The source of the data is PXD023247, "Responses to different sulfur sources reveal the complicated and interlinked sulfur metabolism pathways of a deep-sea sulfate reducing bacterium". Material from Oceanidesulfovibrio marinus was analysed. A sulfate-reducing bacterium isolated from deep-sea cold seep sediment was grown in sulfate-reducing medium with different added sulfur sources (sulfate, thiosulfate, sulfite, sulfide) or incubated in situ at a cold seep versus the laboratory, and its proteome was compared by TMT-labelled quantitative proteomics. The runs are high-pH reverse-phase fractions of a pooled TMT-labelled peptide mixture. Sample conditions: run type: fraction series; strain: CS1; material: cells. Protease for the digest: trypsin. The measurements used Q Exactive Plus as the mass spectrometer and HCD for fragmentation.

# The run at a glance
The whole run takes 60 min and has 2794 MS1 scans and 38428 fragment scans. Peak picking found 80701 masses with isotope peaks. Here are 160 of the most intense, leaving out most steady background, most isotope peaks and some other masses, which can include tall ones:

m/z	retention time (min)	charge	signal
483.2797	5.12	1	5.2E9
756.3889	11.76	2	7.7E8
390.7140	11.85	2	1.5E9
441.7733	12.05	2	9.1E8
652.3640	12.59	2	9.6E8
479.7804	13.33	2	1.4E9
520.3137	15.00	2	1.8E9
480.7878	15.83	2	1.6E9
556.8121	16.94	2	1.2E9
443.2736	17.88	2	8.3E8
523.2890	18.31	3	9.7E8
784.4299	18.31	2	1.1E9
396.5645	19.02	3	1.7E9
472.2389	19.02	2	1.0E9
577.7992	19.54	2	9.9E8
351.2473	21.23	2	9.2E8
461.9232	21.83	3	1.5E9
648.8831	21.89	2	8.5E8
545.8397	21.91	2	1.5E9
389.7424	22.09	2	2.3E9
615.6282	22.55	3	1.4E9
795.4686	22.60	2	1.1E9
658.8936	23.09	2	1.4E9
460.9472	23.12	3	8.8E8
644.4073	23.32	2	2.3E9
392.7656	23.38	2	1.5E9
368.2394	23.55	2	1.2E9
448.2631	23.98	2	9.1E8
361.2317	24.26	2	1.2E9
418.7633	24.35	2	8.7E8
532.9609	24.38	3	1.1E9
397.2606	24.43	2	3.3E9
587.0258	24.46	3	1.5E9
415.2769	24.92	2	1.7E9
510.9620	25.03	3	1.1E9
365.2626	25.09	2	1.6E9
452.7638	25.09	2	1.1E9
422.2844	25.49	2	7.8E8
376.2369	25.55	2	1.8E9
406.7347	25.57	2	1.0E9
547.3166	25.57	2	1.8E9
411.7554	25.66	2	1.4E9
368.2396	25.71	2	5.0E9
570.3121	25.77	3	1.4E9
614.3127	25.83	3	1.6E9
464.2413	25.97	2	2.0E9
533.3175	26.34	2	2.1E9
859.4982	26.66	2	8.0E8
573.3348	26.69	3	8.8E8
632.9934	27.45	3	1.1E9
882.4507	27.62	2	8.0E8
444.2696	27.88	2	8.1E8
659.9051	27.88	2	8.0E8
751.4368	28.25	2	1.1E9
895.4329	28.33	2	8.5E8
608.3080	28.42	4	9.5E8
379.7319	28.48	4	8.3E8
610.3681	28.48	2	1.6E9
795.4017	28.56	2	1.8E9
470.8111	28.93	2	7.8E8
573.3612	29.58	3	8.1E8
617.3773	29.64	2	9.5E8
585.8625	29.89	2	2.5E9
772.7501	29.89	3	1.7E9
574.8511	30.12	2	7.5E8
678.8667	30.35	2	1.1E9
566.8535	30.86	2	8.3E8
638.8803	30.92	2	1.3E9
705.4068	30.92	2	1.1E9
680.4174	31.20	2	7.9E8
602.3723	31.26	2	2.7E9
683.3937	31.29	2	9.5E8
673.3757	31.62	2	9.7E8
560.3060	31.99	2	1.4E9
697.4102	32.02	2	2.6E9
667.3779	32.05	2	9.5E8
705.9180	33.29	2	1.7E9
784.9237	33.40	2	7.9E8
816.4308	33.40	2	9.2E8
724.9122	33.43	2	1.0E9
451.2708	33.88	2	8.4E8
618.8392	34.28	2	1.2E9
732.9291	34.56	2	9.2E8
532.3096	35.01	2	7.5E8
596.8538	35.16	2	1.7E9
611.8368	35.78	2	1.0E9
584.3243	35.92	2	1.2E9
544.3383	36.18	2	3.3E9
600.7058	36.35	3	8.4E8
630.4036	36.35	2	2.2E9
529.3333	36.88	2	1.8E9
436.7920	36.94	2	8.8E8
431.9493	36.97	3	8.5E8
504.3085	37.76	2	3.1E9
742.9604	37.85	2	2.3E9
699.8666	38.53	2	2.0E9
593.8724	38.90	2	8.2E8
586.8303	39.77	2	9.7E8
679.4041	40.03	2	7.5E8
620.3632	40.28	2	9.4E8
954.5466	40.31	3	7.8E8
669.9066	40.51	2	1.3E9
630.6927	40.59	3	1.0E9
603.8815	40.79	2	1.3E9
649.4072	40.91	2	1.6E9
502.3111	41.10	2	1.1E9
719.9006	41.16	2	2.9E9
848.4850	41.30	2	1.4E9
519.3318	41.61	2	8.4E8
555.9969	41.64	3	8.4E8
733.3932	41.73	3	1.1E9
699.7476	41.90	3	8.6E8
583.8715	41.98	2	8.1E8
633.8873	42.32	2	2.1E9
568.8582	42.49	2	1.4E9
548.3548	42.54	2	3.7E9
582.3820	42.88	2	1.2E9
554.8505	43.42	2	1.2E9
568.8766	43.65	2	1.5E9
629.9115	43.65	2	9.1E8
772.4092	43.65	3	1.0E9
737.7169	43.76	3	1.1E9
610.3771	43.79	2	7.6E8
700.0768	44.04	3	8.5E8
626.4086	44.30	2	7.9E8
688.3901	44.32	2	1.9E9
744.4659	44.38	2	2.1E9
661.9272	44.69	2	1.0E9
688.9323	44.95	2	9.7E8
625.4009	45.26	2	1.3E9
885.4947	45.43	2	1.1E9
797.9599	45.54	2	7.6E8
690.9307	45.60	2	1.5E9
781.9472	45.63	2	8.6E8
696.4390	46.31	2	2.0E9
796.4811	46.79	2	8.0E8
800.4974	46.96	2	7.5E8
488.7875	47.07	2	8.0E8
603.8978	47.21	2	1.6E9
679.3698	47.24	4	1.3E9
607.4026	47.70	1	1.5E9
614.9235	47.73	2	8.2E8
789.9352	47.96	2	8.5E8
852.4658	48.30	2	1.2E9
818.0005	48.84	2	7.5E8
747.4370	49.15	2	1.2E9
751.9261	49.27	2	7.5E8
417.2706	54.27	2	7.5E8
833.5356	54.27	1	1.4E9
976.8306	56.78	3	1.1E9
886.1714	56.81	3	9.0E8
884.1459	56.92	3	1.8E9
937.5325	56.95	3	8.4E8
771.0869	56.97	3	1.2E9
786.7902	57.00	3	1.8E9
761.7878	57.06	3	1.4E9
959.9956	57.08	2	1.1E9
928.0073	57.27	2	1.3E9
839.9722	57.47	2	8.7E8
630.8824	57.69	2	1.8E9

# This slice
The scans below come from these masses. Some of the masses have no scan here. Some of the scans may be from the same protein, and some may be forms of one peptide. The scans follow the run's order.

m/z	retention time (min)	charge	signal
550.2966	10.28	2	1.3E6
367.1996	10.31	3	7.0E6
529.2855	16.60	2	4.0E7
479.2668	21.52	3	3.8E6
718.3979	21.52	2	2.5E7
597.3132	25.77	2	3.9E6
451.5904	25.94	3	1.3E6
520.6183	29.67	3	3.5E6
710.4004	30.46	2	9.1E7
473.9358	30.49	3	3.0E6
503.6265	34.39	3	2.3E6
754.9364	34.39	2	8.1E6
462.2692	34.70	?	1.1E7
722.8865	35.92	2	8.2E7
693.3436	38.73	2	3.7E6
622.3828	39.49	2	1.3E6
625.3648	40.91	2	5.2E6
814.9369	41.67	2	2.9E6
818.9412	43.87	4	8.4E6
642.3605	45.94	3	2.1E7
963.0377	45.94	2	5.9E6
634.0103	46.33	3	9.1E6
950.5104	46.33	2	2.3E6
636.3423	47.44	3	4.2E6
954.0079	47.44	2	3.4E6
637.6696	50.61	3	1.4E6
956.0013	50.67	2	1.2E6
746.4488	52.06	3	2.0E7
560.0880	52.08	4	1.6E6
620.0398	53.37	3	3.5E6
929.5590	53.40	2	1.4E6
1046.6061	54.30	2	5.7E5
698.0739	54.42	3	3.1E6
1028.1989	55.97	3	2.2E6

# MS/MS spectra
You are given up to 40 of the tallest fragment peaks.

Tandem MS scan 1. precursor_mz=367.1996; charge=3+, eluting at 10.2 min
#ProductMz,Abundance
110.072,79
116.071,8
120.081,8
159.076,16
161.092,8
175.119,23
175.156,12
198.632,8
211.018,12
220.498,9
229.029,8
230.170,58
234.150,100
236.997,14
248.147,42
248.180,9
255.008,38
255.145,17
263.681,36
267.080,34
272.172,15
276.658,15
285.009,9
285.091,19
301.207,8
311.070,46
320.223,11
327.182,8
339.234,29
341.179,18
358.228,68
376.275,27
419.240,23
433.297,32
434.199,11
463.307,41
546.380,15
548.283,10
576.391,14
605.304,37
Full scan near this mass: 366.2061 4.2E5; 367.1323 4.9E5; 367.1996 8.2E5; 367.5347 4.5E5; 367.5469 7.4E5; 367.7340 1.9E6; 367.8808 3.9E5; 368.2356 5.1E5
Candidate peptides:
* [TMT6plex]-AGHGEFPR - 0.99
Fragment matches: Imm-H at 110.072, Imm-F at 120.081, y1 at 175.119, cleaved tag at 230.170, b3^2 at 248.147, y2-17 at 255.145, y2 at 272.172, b4^2 at 276.658, b1 at 301.207, b5^2 at 341.179, b2 at 358.228, y3 at 419.240, y4 at 548.283, y5 at 605.304

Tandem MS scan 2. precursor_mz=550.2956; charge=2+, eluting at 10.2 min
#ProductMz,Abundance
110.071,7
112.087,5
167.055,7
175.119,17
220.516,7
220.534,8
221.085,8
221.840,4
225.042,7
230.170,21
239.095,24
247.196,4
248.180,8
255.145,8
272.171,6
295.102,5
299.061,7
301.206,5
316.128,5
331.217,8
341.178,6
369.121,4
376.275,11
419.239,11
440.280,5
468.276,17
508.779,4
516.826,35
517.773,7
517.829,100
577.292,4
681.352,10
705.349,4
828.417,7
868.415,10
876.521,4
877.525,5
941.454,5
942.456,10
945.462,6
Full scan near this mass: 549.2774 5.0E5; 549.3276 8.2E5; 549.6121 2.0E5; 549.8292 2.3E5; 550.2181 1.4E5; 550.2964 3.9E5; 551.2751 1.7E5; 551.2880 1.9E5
Same neutral mass as scan 1, in a different charge state and at about the same time. The peaks in common include scan 1's b1, b5^2, y1, y2 and y3.
Candidate peptides:
* [TMT6plex]-AGHGEFPR - 0.98
Fragment matches: Imm-H at 110.071, Imm-R-17 at 112.087, y1 at 175.119, cleaved tag at 230.170, y2-17 at 255.145, y2 at 272.171, b1 at 301.206, b5^2 at 341.178, y3 at 419.239, b5 at 681.352, b6 at 828.417

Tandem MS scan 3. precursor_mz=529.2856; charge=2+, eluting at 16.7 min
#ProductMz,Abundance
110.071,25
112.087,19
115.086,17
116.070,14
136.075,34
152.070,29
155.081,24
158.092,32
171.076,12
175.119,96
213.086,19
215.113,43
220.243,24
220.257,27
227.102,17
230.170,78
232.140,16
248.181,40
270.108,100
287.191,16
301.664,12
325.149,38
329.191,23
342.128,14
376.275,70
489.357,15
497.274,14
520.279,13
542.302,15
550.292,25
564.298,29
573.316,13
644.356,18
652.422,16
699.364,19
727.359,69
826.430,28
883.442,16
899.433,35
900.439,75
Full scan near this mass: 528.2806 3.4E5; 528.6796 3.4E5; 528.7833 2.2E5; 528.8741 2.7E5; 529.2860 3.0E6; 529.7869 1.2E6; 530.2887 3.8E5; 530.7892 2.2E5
Candidate peptides:
* [TMT6plex]-GYGGYVGR - 0.98
Fragment matches: Imm-R-17 at 112.087, Imm-Y at 136.075, y1-17 at 158.092, y1 at 175.119, y2-17 at 215.113, cleaved tag at 230.170, y2 at 232.140, b1 at 287.191, prec-18^2 at 520.279, b4 at 564.298, a5 at 699.364, b5 at 727.359, b6 at 826.430, b7 at 883.442

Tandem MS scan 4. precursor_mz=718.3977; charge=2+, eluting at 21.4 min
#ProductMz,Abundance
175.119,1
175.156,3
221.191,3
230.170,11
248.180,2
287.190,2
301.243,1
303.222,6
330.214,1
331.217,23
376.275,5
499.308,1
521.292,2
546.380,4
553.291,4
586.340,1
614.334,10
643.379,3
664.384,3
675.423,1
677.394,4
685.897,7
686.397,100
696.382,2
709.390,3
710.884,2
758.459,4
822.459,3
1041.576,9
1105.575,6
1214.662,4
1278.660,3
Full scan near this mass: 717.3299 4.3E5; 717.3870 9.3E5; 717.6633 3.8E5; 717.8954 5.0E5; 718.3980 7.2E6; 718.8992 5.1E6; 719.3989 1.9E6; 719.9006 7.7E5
Candidate peptides:
* [TMT6plex]-TPADM[Oxidation]EGLK[TMT6plex] - 0.99
Fragment matches: cleaved tag at 230.170, a1 at 303.222, b1 at 331.217, y1 at 376.275, b3 at 499.308, y8-64^2 at 521.292, y3 at 546.380, y8^2 at 553.291, a4 at 586.340, b4 at 614.334, y4 at 675.423, prec-64^2 at 686.397, prec-18^2 at 709.390, y5-64 at 758.459, y5 at 822.459, y8-64 at 1041.576, y8 at 1105.575

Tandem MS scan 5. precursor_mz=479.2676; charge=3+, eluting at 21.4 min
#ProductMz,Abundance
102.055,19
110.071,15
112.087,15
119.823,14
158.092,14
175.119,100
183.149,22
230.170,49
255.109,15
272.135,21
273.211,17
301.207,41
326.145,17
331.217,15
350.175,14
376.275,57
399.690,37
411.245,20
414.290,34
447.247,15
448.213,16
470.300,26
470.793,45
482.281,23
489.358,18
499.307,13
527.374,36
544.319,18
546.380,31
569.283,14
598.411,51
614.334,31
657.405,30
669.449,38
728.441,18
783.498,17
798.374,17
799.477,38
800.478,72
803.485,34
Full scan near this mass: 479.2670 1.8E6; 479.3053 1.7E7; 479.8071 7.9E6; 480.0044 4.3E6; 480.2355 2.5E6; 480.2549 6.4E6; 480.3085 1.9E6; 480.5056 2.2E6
The same neutral mass as scan 4, at another charge and at about the same time. Recurring here: that scan's b1, b3, b4, y1 and y3.
Candidate peptides:
* [TMT6plex]-TPADM[Oxidation]EGLK[TMT6plex] - 0.99
Fragment matches: Imm-E at 102.055, cleaved tag at 230.170, b1 at 331.217, y1 at 376.275, y2 at 489.358, b3 at 499.307, y3 at 546.380, b4 at 614.334
Probable second peptide in the scan: [TMT6plex]-AILAANR/2 at m/z 479.31, with y1 at 175.119, b2 at 414.290, b3 at 527.374, y5 at 544.319, b4 at 598.411, y6 at 657.405, b5 at 669.449

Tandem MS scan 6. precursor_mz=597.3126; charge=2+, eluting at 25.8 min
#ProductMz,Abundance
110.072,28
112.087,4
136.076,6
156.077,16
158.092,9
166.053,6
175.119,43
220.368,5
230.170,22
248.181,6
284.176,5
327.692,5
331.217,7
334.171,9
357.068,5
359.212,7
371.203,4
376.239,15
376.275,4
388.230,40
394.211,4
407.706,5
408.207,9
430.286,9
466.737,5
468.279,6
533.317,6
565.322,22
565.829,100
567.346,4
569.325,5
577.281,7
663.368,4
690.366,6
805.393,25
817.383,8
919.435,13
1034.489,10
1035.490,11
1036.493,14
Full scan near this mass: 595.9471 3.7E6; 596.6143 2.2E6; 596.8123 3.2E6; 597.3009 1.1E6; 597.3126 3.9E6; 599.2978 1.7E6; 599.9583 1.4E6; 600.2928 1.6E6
Candidate peptides: unknown

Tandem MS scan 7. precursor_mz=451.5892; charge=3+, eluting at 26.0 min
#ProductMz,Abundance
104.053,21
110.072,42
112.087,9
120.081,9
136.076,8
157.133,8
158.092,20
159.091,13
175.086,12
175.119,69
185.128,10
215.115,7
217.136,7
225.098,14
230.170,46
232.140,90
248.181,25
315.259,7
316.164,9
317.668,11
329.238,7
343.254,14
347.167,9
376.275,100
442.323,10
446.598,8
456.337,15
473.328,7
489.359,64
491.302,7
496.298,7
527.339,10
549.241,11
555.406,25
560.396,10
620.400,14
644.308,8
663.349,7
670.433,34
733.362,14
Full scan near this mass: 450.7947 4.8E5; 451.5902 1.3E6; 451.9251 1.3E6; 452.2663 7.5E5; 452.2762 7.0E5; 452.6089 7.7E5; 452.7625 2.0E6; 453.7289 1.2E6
Candidate peptides:
* NPAHEIAMLK[TMT6plex] - 0.60
Fragment matches: Imm-M at 104.053, Imm-H at 110.072, cleaved tag at 230.170, y1 at 376.275, y2 at 489.359, b5 at 549.241, y3 at 620.400, b7 at 733.362

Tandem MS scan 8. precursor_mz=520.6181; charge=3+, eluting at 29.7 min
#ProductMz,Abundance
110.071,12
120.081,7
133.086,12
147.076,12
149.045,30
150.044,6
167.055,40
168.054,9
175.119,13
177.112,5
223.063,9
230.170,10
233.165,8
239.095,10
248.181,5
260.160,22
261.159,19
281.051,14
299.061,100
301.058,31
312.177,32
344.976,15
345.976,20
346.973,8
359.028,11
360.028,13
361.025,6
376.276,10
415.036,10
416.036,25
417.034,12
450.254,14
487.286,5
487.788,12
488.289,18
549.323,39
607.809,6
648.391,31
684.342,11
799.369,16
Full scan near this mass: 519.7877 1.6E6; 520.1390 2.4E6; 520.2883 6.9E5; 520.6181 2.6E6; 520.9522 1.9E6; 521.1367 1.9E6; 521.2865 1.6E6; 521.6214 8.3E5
Candidate peptides:
* [TMT6plex]-GYVVIDGSLDHR - 0.99
Fragment matches: Imm-H at 110.071, y1 at 175.119, cleaved tag at 230.170, y2 at 312.177, b2 at 450.254, b3 at 549.323, b4 at 648.391, y6 at 684.342, y7 at 799.369

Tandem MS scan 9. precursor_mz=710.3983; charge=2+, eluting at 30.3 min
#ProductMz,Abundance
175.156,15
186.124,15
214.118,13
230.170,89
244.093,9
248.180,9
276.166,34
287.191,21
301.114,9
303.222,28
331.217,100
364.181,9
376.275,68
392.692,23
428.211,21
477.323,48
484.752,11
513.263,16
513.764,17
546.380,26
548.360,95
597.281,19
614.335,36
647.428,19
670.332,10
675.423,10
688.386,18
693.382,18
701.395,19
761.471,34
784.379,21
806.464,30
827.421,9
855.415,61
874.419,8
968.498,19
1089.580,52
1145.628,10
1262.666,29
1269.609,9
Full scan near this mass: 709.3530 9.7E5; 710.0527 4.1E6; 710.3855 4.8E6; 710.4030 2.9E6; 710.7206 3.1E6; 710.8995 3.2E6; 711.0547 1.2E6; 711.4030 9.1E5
Against scan 4, the neutral mass is about 16.00 Da lighter. Recurring here: scan 4's b1, b4, y1, y3 and y4. Shifted by that mass: scan 4's y5 to 806.464, y8 to 1089.580.
Candidate peptides:
* [TMT6plex]-TPADMEGLK[TMT6plex] - 0.99
Fragment matches: cleaved tag at 230.170, a1 at 303.222, b1 at 331.217, y1 at 376.275, y3 at 546.380, b4 at 614.335, y4 at 675.423, prec-18^2 at 701.395, y5 at 806.464, b6 at 874.419, y8 at 1089.580

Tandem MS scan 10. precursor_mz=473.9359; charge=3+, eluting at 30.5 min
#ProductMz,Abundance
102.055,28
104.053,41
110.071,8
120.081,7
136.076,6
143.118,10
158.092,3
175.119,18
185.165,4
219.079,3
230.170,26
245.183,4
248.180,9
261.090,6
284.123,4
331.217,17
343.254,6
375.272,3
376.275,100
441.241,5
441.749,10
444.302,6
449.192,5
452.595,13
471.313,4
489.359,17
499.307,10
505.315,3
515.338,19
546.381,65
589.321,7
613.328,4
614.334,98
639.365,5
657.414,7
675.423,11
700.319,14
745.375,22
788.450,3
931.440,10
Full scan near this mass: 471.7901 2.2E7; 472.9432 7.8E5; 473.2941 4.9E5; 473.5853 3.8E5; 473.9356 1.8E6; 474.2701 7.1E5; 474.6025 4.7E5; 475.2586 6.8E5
Same neutral mass as scan 9, in a different charge state and at about the same time. Shared peaks include scan 9's b1, b4, y1, y3 and y4.
Candidate peptides:
* [TMT6plex]-TPADMEGLK[TMT6plex] - 0.99
Fragment matches: Imm-E at 102.055, Imm-M at 104.053, cleaved tag at 230.170, y2^2 at 245.183, int(ME) at 261.090, int(PAD) at 284.123, b1 at 331.217, y1 at 376.275, a3 at 471.313, y2 at 489.359, b3 at 499.307, y3 at 546.381, b4 at 614.334, y4-18 at 657.414, y4 at 675.423, b5 at 745.375, y5-18 at 788.450, b7 at 931.440

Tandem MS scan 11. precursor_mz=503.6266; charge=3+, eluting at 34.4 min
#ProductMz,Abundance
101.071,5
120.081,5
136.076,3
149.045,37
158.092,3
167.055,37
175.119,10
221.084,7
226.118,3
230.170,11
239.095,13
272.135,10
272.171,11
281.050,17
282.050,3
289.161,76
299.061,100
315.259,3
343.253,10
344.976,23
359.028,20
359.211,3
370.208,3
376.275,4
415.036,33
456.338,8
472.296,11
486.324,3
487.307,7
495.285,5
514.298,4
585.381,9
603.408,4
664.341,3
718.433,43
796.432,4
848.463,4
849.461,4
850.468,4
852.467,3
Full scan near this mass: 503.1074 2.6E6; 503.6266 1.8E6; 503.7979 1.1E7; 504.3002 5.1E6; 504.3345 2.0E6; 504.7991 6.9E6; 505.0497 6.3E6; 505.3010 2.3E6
Candidate peptides:
* [TMT6plex]-ELLQGPQIEPR - 0.90
Fragment matches: Imm-Q at 101.071, y1-17 at 158.092, y1 at 175.119, cleaved tag at 230.170, y2 at 272.171, b1 at 359.211, y6^2 at 370.208, b2 at 472.296, y4 at 514.298, b3 at 585.381, y7 at 796.432

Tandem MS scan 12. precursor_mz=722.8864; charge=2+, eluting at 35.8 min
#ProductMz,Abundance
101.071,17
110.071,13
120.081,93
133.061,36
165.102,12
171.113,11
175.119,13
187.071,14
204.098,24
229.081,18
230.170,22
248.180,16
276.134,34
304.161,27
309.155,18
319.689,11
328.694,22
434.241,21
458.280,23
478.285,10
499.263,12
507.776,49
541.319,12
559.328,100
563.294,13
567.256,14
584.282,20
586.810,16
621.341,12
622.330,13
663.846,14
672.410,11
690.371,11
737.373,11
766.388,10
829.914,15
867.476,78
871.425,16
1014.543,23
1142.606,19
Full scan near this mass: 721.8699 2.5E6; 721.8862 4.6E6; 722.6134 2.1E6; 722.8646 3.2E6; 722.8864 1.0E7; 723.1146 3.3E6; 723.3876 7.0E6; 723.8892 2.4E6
Candidate peptides:
* [TMT6plex]-VETPPNFQVAN - 0.99
Fragment matches: Imm-Q at 101.071, Imm-F at 120.081, y1 at 133.061, int(VA) at 171.113, y2-17 at 187.071, y2 at 204.098, cleaved tag at 230.170, int(FQ) at 276.134, int(PPN) at 309.155, b2 at 458.280, b3-18 at 541.319, b3 at 559.328, int(PPNFQ) at 584.282, b6 at 867.476, b7 at 1014.543, b8 at 1142.606

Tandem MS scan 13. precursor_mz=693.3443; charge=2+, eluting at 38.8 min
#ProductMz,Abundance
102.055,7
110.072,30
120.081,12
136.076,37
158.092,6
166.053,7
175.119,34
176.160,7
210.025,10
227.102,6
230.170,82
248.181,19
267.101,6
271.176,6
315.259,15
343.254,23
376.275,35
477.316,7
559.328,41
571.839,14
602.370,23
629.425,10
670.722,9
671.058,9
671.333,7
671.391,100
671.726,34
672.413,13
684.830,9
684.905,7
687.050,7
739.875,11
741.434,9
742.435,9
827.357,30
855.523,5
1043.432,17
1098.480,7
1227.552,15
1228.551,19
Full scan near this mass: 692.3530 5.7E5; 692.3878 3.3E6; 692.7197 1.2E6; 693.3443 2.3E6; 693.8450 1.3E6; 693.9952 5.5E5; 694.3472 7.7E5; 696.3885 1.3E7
Candidate peptides: no reliable match

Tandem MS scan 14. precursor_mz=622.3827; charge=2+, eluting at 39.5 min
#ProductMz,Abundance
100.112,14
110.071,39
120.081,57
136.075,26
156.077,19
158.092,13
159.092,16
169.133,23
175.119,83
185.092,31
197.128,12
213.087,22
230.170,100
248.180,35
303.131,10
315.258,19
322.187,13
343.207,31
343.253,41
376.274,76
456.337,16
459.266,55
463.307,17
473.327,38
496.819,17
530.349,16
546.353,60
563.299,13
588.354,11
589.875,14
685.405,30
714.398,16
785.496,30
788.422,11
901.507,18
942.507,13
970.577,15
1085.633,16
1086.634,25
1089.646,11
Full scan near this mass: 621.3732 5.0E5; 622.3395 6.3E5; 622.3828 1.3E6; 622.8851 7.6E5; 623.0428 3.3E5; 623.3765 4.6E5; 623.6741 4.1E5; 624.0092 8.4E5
Candidate peptides:
* [TMT6plex]-LITLDNAVR - 0.99
Fragment matches: y1-17 at 158.092, y1 at 175.119, cleaved tag at 230.170, a1 at 315.258, b1 at 343.253, b2 at 456.337, y4 at 459.266, b5 at 785.496, y7 at 788.422, y8 at 901.507, b7 at 970.577

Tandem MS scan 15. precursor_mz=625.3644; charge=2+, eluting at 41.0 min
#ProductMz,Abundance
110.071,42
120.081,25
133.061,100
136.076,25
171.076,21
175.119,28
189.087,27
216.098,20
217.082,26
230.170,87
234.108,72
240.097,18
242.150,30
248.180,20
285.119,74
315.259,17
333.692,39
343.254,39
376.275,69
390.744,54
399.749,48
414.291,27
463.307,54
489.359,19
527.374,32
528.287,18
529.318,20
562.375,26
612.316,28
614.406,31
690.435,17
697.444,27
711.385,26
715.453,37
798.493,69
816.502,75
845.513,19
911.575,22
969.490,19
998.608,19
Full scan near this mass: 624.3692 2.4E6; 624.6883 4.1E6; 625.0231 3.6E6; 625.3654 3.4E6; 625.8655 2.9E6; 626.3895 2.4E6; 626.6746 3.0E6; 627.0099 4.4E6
Candidate peptides:
* [TMT6plex]-IALSTTLSTN - 0.99
Fragment matches: y1 at 133.061, int(ST-18) at 171.076, int(ST) at 189.087, y2-18 at 216.098, y2-17 at 217.082, cleaved tag at 230.170, y2 at 234.108, a1 at 315.259, b1 at 343.254, b2 at 414.291, b3 at 527.374, b4 at 614.406, b5-18 at 697.444, b5 at 715.453, b6-18 at 798.493, b6 at 816.502, b7-18 at 911.575, b8-18 at 998.608

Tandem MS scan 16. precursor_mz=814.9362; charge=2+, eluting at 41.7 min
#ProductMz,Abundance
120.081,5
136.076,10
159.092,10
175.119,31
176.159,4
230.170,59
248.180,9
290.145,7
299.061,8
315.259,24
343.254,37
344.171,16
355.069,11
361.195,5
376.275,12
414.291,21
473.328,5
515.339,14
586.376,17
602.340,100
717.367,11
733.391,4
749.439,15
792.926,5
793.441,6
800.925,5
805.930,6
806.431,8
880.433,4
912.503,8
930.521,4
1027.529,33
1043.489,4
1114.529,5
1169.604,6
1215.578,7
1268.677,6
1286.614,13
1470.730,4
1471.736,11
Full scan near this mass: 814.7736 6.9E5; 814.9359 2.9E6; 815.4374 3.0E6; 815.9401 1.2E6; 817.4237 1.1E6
Candidate peptides:
* [TMT6plex]-IATAYYN[Deamidated]AAVWR - 0.99
Fragment matches: Imm-Y at 136.076, Imm-W at 159.092, y1 at 175.119, cleaved tag at 230.170, a1 at 315.259, b1 at 343.254, y2-17 at 344.171, y2 at 361.195, b2 at 414.291, b3 at 515.339, b4 at 586.376, y5 at 602.340, y6 at 717.367, b5 at 749.439, prec-18^2 at 805.930, prec-18^2 M+1 at 806.431, y7 at 880.433, b6 at 912.503, b7 at 1027.529, y8 at 1043.489, y9 at 1114.529, b9 at 1169.604, y10 at 1215.578, b10 at 1268.677, y11 at 1286.614

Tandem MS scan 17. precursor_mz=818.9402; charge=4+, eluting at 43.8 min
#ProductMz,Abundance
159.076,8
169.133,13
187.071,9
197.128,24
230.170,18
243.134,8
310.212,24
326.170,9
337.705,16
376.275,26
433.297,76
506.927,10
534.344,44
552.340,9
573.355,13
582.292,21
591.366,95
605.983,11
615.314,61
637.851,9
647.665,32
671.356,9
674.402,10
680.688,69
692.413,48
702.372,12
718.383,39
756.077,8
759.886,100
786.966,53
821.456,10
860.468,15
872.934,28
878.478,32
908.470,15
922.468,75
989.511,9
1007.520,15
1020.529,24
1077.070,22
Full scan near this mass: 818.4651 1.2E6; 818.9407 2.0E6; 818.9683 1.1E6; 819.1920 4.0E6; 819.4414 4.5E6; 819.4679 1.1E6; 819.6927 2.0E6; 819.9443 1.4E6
Candidate peptides: none found

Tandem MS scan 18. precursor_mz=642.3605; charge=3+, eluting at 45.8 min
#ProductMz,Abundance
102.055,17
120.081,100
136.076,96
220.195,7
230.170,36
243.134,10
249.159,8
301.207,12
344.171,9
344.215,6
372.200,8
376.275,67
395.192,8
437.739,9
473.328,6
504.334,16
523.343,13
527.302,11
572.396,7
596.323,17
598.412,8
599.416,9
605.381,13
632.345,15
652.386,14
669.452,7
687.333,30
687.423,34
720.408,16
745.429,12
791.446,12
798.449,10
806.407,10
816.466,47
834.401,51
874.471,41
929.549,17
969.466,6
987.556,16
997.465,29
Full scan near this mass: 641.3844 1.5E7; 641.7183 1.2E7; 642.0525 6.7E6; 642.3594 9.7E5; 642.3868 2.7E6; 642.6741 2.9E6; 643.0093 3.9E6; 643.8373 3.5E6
Candidate peptides:
* [TMT6plex]-TTAELELFADTQK[TMT6plex] - 0.99
Fragment matches: Imm-E at 102.055, Imm-F at 120.081, cleaved tag at 230.170, y1 at 376.275, y2 at 504.334, y3 at 605.381, b4 at 632.345, y4 at 720.408, b5 at 745.429, y5 at 791.446, b6 at 874.471, b7 at 987.556

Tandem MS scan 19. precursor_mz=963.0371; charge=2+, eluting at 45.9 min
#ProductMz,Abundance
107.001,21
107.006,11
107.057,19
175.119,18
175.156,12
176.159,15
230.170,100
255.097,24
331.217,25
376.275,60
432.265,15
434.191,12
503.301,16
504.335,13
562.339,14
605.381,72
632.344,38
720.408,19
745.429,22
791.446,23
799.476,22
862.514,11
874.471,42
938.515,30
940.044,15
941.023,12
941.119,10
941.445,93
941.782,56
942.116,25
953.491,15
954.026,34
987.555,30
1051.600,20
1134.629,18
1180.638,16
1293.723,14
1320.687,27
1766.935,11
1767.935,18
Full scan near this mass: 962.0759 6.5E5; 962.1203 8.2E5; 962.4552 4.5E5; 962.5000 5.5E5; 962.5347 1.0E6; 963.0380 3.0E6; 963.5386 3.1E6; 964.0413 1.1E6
The same neutral mass as scan 18, in a different charge state and at about the same time. Recurring here: scan 18's b5, b6, b7, y1, y2, y3, y4 and y5.
Candidate peptides:
* [TMT6plex]-TTAELELFADTQK[TMT6plex] - 0.99
Fragment matches: cleaved tag at 230.170, b1 at 331.217, y1 at 376.275, b2 at 432.265, b3 at 503.301, y2 at 504.335, y3 at 605.381, b4 at 632.344, y4 at 720.408, b5 at 745.429, y5 at 791.446, b6 at 874.471, y6 at 938.515, prec-18^2 at 954.026, b7 at 987.555, y7 at 1051.600, b8 at 1134.629, y8 at 1180.638, y9 at 1293.723, b10 at 1320.687

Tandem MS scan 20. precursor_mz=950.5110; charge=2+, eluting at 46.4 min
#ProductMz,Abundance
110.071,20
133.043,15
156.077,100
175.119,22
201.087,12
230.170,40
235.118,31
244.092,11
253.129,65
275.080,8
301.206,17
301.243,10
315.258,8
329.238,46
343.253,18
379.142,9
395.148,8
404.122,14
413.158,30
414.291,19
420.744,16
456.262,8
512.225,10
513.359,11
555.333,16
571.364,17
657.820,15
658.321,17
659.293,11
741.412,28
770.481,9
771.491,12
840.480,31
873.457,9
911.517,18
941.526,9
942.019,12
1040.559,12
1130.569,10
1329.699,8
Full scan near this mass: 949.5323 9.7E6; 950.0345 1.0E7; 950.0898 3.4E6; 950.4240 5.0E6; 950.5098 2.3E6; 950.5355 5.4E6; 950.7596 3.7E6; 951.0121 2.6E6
Candidate peptides:
* [TMT6plex]-AIVQEAADEAIAWQR - 0.90
Fragment matches: y1 at 175.119, cleaved tag at 230.170, b1 at 301.206, b2 at 414.291, b3 at 513.359, y7 at 873.457

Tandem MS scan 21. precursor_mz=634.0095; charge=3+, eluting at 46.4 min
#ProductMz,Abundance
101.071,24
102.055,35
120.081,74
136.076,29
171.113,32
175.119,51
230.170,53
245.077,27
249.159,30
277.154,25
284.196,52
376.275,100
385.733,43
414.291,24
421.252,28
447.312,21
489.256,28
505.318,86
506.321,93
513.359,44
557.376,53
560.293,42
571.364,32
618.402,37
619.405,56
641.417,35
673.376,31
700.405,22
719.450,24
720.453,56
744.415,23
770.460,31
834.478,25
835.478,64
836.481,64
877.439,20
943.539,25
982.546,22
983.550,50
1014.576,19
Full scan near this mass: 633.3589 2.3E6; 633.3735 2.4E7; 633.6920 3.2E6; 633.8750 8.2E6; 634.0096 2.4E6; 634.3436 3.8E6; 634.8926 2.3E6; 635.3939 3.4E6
Same neutral mass as scan 20, at another charge and at about the same time. The peaks in common include that scan's b2, b3 and y1.
Candidate peptides:
* [TMT6plex]-AIVQEAADEAIAWQR - 0.99
Fragment matches: Imm-Q at 101.071, Imm-E at 102.055, y1 at 175.119, cleaved tag at 230.170, b2 at 414.291, y3 at 489.256, b3 at 513.359, y4 at 560.293, b4 at 641.417, y5 at 673.376, y6 at 744.415, b5 at 770.460

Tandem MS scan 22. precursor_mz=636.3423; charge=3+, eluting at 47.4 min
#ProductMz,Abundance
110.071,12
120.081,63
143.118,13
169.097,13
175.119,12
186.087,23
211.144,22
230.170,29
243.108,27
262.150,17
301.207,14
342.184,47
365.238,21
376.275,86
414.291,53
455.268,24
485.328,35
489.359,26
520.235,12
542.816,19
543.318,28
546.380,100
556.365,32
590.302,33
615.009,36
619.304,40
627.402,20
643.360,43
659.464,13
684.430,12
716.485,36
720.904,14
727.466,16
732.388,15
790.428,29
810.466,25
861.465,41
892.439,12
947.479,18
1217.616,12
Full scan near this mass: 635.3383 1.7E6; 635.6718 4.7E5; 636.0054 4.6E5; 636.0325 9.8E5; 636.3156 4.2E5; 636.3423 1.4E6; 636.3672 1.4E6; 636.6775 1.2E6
Candidate peptides:
* [TMT6plex]-QAVDFAVNTIVEESR - 0.98
Fragment matches: Imm-F at 120.081, y1 at 175.119, cleaved tag at 230.170, y2 at 262.150, y4 at 520.235, y5 at 619.304, b4 at 643.360, y6 at 732.388, b5 at 790.428, b6 at 861.465, y8 at 947.479

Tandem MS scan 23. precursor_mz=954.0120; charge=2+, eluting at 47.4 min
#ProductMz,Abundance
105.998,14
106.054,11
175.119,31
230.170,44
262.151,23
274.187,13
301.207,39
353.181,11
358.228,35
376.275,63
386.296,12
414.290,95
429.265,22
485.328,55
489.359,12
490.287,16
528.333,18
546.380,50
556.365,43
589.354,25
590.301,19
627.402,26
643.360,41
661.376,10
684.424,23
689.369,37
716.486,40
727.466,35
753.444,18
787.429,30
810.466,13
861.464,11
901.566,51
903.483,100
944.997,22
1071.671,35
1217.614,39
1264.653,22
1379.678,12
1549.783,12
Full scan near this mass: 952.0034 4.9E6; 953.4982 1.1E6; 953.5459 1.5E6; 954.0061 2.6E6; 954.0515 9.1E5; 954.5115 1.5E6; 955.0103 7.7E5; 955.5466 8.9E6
The same neutral mass as scan 22, at another charge and at about the same time. The peaks in common include scan 22's b4, b6, y1 and y2.
Candidate peptides:
* [TMT6plex]-QAVDFAVNTIVEESR - 0.99
Fragment matches: y1 at 175.119, cleaved tag at 230.170, y2 at 262.151, b1 at 358.228, b2 at 429.265, b3 at 528.333, b4 at 643.360, b6 at 861.464, prec-18^2 at 944.997, y11 at 1264.653, y12 at 1379.678, y14 at 1549.783

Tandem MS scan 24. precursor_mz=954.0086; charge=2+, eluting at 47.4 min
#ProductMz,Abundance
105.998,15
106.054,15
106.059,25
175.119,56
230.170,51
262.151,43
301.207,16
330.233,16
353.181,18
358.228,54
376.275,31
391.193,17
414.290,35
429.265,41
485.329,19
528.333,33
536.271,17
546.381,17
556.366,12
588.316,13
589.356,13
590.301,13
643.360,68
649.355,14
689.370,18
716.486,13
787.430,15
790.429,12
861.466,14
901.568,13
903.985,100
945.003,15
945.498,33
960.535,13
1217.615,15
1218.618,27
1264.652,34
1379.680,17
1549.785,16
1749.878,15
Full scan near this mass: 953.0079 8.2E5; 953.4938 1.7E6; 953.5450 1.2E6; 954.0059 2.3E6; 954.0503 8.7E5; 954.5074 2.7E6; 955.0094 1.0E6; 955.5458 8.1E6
The same neutral mass as scan 22, at another charge and at about the same time. Recurring here: that scan's b4, b5, b6, y1 and y2.
Candidate peptides:
* [TMT6plex]-QAVDFAVNTIVEESR - 0.99
Fragment matches: y1 at 175.119, cleaved tag at 230.170, y2 at 262.151, a1 at 330.233, b1 at 358.228, y3 at 391.193, b2 at 429.265, b3 at 528.333, b4 at 643.360, b5 at 790.429, b6 at 861.466, prec-18^2 at 945.003, prec-17^2 at 945.498, b7 at 960.535, y11 at 1264.652, y12 at 1379.680, y14 at 1549.785

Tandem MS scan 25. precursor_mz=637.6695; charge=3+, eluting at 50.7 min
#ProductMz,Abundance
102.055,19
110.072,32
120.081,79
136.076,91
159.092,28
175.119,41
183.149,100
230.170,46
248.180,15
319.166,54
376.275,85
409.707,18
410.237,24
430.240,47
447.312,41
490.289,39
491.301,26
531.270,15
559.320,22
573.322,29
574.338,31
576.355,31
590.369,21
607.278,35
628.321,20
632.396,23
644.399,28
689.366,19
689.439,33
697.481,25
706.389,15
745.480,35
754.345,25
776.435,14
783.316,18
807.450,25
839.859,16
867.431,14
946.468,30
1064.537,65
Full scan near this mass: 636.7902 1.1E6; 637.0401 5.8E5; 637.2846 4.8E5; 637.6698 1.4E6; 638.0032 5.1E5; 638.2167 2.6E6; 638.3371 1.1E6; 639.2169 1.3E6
Candidate peptides:
* [TMT6plex]-LMVAYLDEM[Oxidation]GLPGTR - 0.85
* [TMT6plex]-LM[Oxidation]VAYLDEMGLPGTR - 0.05
These differ only in where the modification sits.
Fragment matches, assuming the first: Imm-E at 102.055, Imm-Y at 136.076, y1 at 175.119, cleaved tag at 230.170, y4 at 430.240, b4 at 644.399, b5 at 807.450

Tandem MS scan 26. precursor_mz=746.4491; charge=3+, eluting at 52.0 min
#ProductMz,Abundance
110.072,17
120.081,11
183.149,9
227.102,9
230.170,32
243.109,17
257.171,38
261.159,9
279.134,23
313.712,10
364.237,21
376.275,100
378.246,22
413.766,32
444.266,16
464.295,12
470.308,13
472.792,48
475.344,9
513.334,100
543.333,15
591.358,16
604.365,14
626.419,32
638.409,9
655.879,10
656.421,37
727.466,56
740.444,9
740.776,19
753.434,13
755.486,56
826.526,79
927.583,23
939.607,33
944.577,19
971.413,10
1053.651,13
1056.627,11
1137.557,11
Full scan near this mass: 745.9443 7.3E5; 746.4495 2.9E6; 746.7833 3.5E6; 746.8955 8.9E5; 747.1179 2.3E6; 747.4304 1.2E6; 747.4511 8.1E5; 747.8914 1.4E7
Candidate peptides:
* [TMT6plex]-VDVLVALNQETVTLHK[TMT6plex] - 0.99
Fragment matches: Imm-H at 110.072, cleaved tag at 230.170, int(NQ) at 243.109, y2^2 at 257.171, y3^2 at 313.712, y4^2 at 364.237, y1 at 376.275, y5^2 at 413.766, b2 at 444.266, y6^2 at 464.295, y2 at 513.334, b3 at 543.333, y3 at 626.419, b4-18 at 638.409, b4 at 656.421, y4 at 727.466, prec-18^3 at 740.444, prec-17^3 at 740.776, b5 at 755.486, b6 at 826.526, y6 at 927.583, b7 at 939.607, b8 at 1053.651, y7 at 1056.627

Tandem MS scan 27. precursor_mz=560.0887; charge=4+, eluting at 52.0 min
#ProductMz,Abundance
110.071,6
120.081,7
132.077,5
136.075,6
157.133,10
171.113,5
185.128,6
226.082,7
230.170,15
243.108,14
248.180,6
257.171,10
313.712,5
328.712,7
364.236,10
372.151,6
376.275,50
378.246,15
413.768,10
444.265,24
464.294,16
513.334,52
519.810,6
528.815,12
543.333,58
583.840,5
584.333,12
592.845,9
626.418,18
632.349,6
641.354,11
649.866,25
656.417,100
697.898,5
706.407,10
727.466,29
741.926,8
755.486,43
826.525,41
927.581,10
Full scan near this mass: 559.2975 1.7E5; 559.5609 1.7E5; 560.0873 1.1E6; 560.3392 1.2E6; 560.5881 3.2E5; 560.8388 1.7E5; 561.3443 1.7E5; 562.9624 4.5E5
The same neutral mass as scan 26, in a different charge state and at about the same time. The peaks in common include scan 26's y2^2, y3, y3^2, y4, y4^2, y5^2, y6 and y6^2.
Candidate peptides:
* [TMT6plex]-VDVLVALNQETVTLHK[TMT6plex] - 0.99
Fragment matches: Imm-H at 110.071, int(AL-28) at 157.133, int(VA) at 171.113, int(AL) at 185.128, cleaved tag at 230.170, int(NQ) at 243.108, y2^2 at 257.171, y3^2 at 313.712, y4^2 at 364.236, int(NQE) at 372.151, y1 at 376.275, y5^2 at 413.768, b2 at 444.265, y6^2 at 464.294, y2 at 513.334, y7-18^2 at 519.810, y7^2 at 528.815, b3 at 543.333, y8-18^2 at 583.840, y8-17^2 at 584.333, y8^2 at 592.845, y3 at 626.418, y9-17^2 at 641.354, y9^2 at 649.866, b4 at 656.417, y10-17^2 at 697.898, y10^2 at 706.407, y4 at 727.466, y11^2 at 741.926, b5 at 755.486, b6 at 826.525, y6 at 927.581

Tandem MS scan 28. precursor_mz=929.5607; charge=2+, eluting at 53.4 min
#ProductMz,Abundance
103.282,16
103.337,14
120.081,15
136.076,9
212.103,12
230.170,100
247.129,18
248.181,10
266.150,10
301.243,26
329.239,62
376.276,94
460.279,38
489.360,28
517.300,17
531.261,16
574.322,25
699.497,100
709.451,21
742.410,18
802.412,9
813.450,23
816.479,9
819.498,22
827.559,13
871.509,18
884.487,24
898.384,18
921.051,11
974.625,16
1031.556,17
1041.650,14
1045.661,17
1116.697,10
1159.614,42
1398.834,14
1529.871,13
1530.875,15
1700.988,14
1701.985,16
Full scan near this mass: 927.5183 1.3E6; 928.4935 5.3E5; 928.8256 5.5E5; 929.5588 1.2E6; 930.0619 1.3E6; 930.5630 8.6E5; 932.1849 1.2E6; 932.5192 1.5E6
Candidate peptides:
* [TMT6plex]-VMGGPAAAFQPLLK[TMT6plex] - 0.99
Fragment matches: Imm-F at 120.081, int(GGP) at 212.103, cleaved tag at 230.170, a1 at 301.243, b1 at 329.239, y1 at 376.276, b2 at 460.279, y2 at 489.360, b3 at 517.300, b4 at 574.322, y4 at 699.497, b6 at 742.410, b7 at 813.450, y5 at 827.559, b8 at 884.487, prec-17^2 at 921.051, y6 at 974.625, b9 at 1031.556, y7 at 1045.661, y8 at 1116.697, b10 at 1159.614, y12 at 1398.834, y13 at 1529.871, y13 M+1 at 1530.875

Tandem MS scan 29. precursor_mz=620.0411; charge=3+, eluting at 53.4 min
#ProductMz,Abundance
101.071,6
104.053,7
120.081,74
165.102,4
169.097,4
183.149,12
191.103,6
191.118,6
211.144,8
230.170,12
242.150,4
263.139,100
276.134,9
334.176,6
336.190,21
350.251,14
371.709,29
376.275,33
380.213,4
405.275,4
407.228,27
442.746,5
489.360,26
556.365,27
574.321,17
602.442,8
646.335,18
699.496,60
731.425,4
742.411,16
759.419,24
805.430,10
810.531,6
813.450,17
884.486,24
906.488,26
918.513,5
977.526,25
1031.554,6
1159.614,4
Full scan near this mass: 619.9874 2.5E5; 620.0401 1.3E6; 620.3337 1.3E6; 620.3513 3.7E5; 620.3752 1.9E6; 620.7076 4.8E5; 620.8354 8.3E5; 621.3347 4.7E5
The same neutral mass as scan 28, in a different charge state and at about the same time. Shared peaks include scan 28's b6, b7, b8, b9, b10, y1, y2 and y4.
Candidate peptides:
* [TMT6plex]-VMGGPAAAFQPLLK[TMT6plex] - 0.99
Fragment matches: Imm-Q at 101.071, Imm-M at 104.053, Imm-F at 120.081, int(PA) at 169.097, int(PL-28) at 183.149, int(PL) at 211.144, cleaved tag at 230.170, int(FQ) at 276.134, y4^2 at 350.251, y1 at 376.275, y2 at 489.360, b4 at 574.321, y3 at 602.442, y4 at 699.496, b6 at 742.411, y5-17 at 810.531, b7 at 813.450, b8 at 884.486, b9 at 1031.554, b10 at 1159.614

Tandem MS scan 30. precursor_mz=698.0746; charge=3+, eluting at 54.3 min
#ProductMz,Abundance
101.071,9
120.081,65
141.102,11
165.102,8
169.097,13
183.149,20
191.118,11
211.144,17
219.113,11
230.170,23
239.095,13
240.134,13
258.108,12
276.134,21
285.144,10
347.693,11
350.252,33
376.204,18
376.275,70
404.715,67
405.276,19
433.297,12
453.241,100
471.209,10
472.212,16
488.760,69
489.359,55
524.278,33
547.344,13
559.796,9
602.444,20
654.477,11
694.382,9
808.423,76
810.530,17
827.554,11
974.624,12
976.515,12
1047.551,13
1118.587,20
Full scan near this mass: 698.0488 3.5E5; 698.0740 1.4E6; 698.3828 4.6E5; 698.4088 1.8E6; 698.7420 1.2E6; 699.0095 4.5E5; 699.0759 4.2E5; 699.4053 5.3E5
Compared with scan 28, this peptide measures about 234.10 Da heavier. Recurring here: scan 28's y1, y2, y5 and y6. Moved by the same mass: that scan's b2 to 694.382 (b4 here), b4 to 808.423 (b6 here), b6 to 976.515 (b8 here), b7 to 1047.551 (b9 here), b8 to 1118.587 (b10 here).
Candidate peptides:
* [TMT6plex]-AFVM[Oxidation]GGPAAAFQPLLK[TMT6plex] - 0.99
Fragment matches: Imm-Q at 101.071, Imm-F at 120.081, int(PA-28) at 141.102, int(PA) at 169.097, int(PL-28) at 183.149, int(AF-28) at 191.118, int(PL) at 211.144, int(AF) at 219.113, cleaved tag at 230.170, int(PAA) at 240.134, int(FQ) at 276.134, y4^2 at 350.252, y1 at 376.275, y2 at 489.359, b3 at 547.344, y3 at 602.444, b4 at 694.382, b6 at 808.423, y5-17 at 810.530, y5 at 827.554, y6 at 974.624, b8 at 976.515, b9 at 1047.551, b10 at 1118.587

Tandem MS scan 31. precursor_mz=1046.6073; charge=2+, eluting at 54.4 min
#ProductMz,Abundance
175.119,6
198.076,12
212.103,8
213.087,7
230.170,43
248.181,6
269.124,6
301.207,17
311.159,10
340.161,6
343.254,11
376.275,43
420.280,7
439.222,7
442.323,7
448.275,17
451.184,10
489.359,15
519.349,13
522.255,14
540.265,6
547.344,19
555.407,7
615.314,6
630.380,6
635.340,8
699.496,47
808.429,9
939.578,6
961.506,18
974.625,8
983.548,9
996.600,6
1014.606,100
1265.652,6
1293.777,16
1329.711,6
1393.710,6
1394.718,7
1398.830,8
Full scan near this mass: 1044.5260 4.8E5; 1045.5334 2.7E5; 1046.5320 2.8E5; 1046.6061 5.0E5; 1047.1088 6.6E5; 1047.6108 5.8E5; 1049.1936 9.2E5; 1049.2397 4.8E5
Same neutral mass as scan 30, in a different charge state and at about the same time. Shared peaks include scan 30's b3, b6, y1, y2 and y6.
Candidate peptides:
* [TMT6plex]-AFVM[Oxidation]GGPAAAFQPLLK[TMT6plex] - 0.99
Fragment matches: int(GGP) at 212.103, cleaved tag at 230.170, b1 at 301.207, y1 at 376.275, a2 at 420.280, b2 at 448.275, y2 at 489.359, a3 at 519.349, b3 at 547.344, b4-64 at 630.380, y4 at 699.496, b6 at 808.429, y6 at 974.625, b9-64 at 983.548, prec-64^2 at 1014.606, b11 at 1265.652, b12-64 at 1329.711, b12 at 1393.710, b12 M+1 at 1394.718, y12 at 1398.830

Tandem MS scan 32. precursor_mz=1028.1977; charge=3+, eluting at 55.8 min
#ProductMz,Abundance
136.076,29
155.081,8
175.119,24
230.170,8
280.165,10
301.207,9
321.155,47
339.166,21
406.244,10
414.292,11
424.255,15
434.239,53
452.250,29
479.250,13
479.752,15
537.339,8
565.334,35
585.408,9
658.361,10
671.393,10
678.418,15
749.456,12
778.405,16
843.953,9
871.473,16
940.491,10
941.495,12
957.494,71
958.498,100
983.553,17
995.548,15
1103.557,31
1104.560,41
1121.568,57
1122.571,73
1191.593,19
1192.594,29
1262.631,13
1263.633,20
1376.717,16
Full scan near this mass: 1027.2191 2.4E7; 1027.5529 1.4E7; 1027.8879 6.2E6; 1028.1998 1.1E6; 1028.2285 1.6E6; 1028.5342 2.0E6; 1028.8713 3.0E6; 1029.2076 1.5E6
Candidate peptides: unknown

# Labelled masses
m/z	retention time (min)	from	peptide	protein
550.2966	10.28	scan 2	[TMT6plex]-AGHGEFPR	2-oxoacid:acceptor oxidoreductase subunit alpha (A0ABX6NB06)
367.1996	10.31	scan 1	[TMT6plex]-AGHGEFPR	2-oxoacid:acceptor oxidoreductase subunit alpha (A0ABX6NB06)
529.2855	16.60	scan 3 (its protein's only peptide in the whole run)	[TMT6plex]-GYGGYVGR	Integration host factor subunit beta (A0A6P1ZEJ2) (rests on one peptide)
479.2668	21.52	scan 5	[TMT6plex]-TPADM[Oxidation]EGLK[TMT6plex]	DctP family TRAP transporter solute-binding subunit (A0ABX6NGM1)
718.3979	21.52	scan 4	[TMT6plex]-TPADM[Oxidation]EGLK[TMT6plex]	DctP family TRAP transporter solute-binding subunit (A0ABX6NGM1)
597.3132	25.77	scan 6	not assigned	-
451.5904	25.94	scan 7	NPAHEIAMLK[TMT6plex] (uncertain)	Hydantoinase/oxoprolinase family protein (A0A6P1ZMB1), if the peptide is right
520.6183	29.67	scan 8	[TMT6plex]-GYVVIDGSLDHR	Hydantoinase/oxoprolinase family protein (A0A6P1ZMB1)
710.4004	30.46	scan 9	[TMT6plex]-TPADMEGLK[TMT6plex]	DctP family TRAP transporter solute-binding subunit (A0ABX6NGM1)
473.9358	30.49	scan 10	[TMT6plex]-TPADMEGLK[TMT6plex]	DctP family TRAP transporter solute-binding subunit (A0ABX6NGM1)
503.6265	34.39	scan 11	[TMT6plex]-ELLQGPQIEPR	Hydantoinase/oxoprolinase family protein (A0A6P1ZMB1)
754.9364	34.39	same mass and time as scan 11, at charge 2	[TMT6plex]-ELLQGPQIEPR	Hydantoinase/oxoprolinase family protein (A0A6P1ZMB1)
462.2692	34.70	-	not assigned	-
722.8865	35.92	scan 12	[TMT6plex]-VETPPNFQVAN	Hydantoinase/oxoprolinase family protein (A0A6P1ZMB1)
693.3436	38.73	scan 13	not assigned	-
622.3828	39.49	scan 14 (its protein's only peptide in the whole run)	[TMT6plex]-LITLDNAVR	L-aspartate oxidase (A0A6P1ZEI0) (rests on one peptide)
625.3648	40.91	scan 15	[TMT6plex]-IALSTTLSTN	Hydantoinase/oxoprolinase family protein (A0A6P1ZMB1)
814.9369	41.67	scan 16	[TMT6plex]-IATAYYN[Deamidated]AAVWR	Hydantoinase/oxoprolinase family protein (A0A6P1ZMB1)
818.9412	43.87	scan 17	not assigned	-
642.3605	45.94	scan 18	[TMT6plex]-TTAELELFADTQK[TMT6plex]	Hydantoinase/oxoprolinase family protein (A0A6P1ZMB1)
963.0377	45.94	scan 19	[TMT6plex]-TTAELELFADTQK[TMT6plex]	Hydantoinase/oxoprolinase family protein (A0A6P1ZMB1)
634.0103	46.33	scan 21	[TMT6plex]-AIVQEAADEAIAWQR	DctP family TRAP transporter solute-binding subunit (A0ABX6NGM1)
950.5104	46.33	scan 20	[TMT6plex]-AIVQEAADEAIAWQR	DctP family TRAP transporter solute-binding subunit (A0ABX6NGM1)
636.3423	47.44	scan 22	[TMT6plex]-QAVDFAVNTIVEESR	Hydantoinase/oxoprolinase family protein (A0A6P1ZMB1)
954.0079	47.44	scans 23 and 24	[TMT6plex]-QAVDFAVNTIVEESR	Hydantoinase/oxoprolinase family protein (A0A6P1ZMB1)
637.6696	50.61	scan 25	[TMT6plex]-LMVAYLDEM[Oxidation]GLPGTR (site uncertain)	Hydantoinase/oxoprolinase family protein (A0A6P1ZMB1)
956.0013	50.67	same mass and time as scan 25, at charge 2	[TMT6plex]-LMVAYLDEM[Oxidation]GLPGTR (site uncertain)	Hydantoinase/oxoprolinase family protein (A0A6P1ZMB1)
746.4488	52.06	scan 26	[TMT6plex]-VDVLVALNQETVTLHK[TMT6plex]	2-oxoacid:acceptor oxidoreductase subunit alpha (A0ABX6NB06)
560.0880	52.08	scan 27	[TMT6plex]-VDVLVALNQETVTLHK[TMT6plex]	2-oxoacid:acceptor oxidoreductase subunit alpha (A0ABX6NB06)
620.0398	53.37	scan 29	[TMT6plex]-VMGGPAAAFQPLLK[TMT6plex]	Hydantoinase/oxoprolinase family protein (A0A6P1ZMB1)
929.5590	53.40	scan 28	[TMT6plex]-VMGGPAAAFQPLLK[TMT6plex]	Hydantoinase/oxoprolinase family protein (A0A6P1ZMB1)
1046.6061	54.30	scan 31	[TMT6plex]-AFVM[Oxidation]GGPAAAFQPLLK[TMT6plex]	Hydantoinase/oxoprolinase family protein (A0A6P1ZMB1)
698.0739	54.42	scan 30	[TMT6plex]-AFVM[Oxidation]GGPAAAFQPLLK[TMT6plex]	Hydantoinase/oxoprolinase family protein (A0A6P1ZMB1)
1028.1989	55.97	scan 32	not assigned	-

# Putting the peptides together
- Scans 1, 2, 26 and 27: 2 peptides of 2-oxoacid:acceptor oxidoreductase subunit alpha (E8L03_01995, A0ABX6NB06). These scans cover residues 69-84 and 315-322 of its 561 residues.
- Scans 4, 5, 9, 10, 20 and 21: 2 peptides of DctP family TRAP transporter solute-binding subunit (E8L03_07295, A0ABX6NGM1). These scans cover residues 157-165 and 252-266 of its 324 residues.
- Scans 8, 11, 12, 15, 16, 18, 19, 22, 23, 24, 25, 28, 29, 30 and 31: 10 peptides of Hydantoinase/oxoprolinase family protein (DQK91_07340, A0A6P1ZMB1). These scans cover residues 58-67, 97-108, 179-190, 375-389, 405-415, 417-432, 439-449, 458-470 and 500-514 of its 553 residues. Scan 7 may belong here too.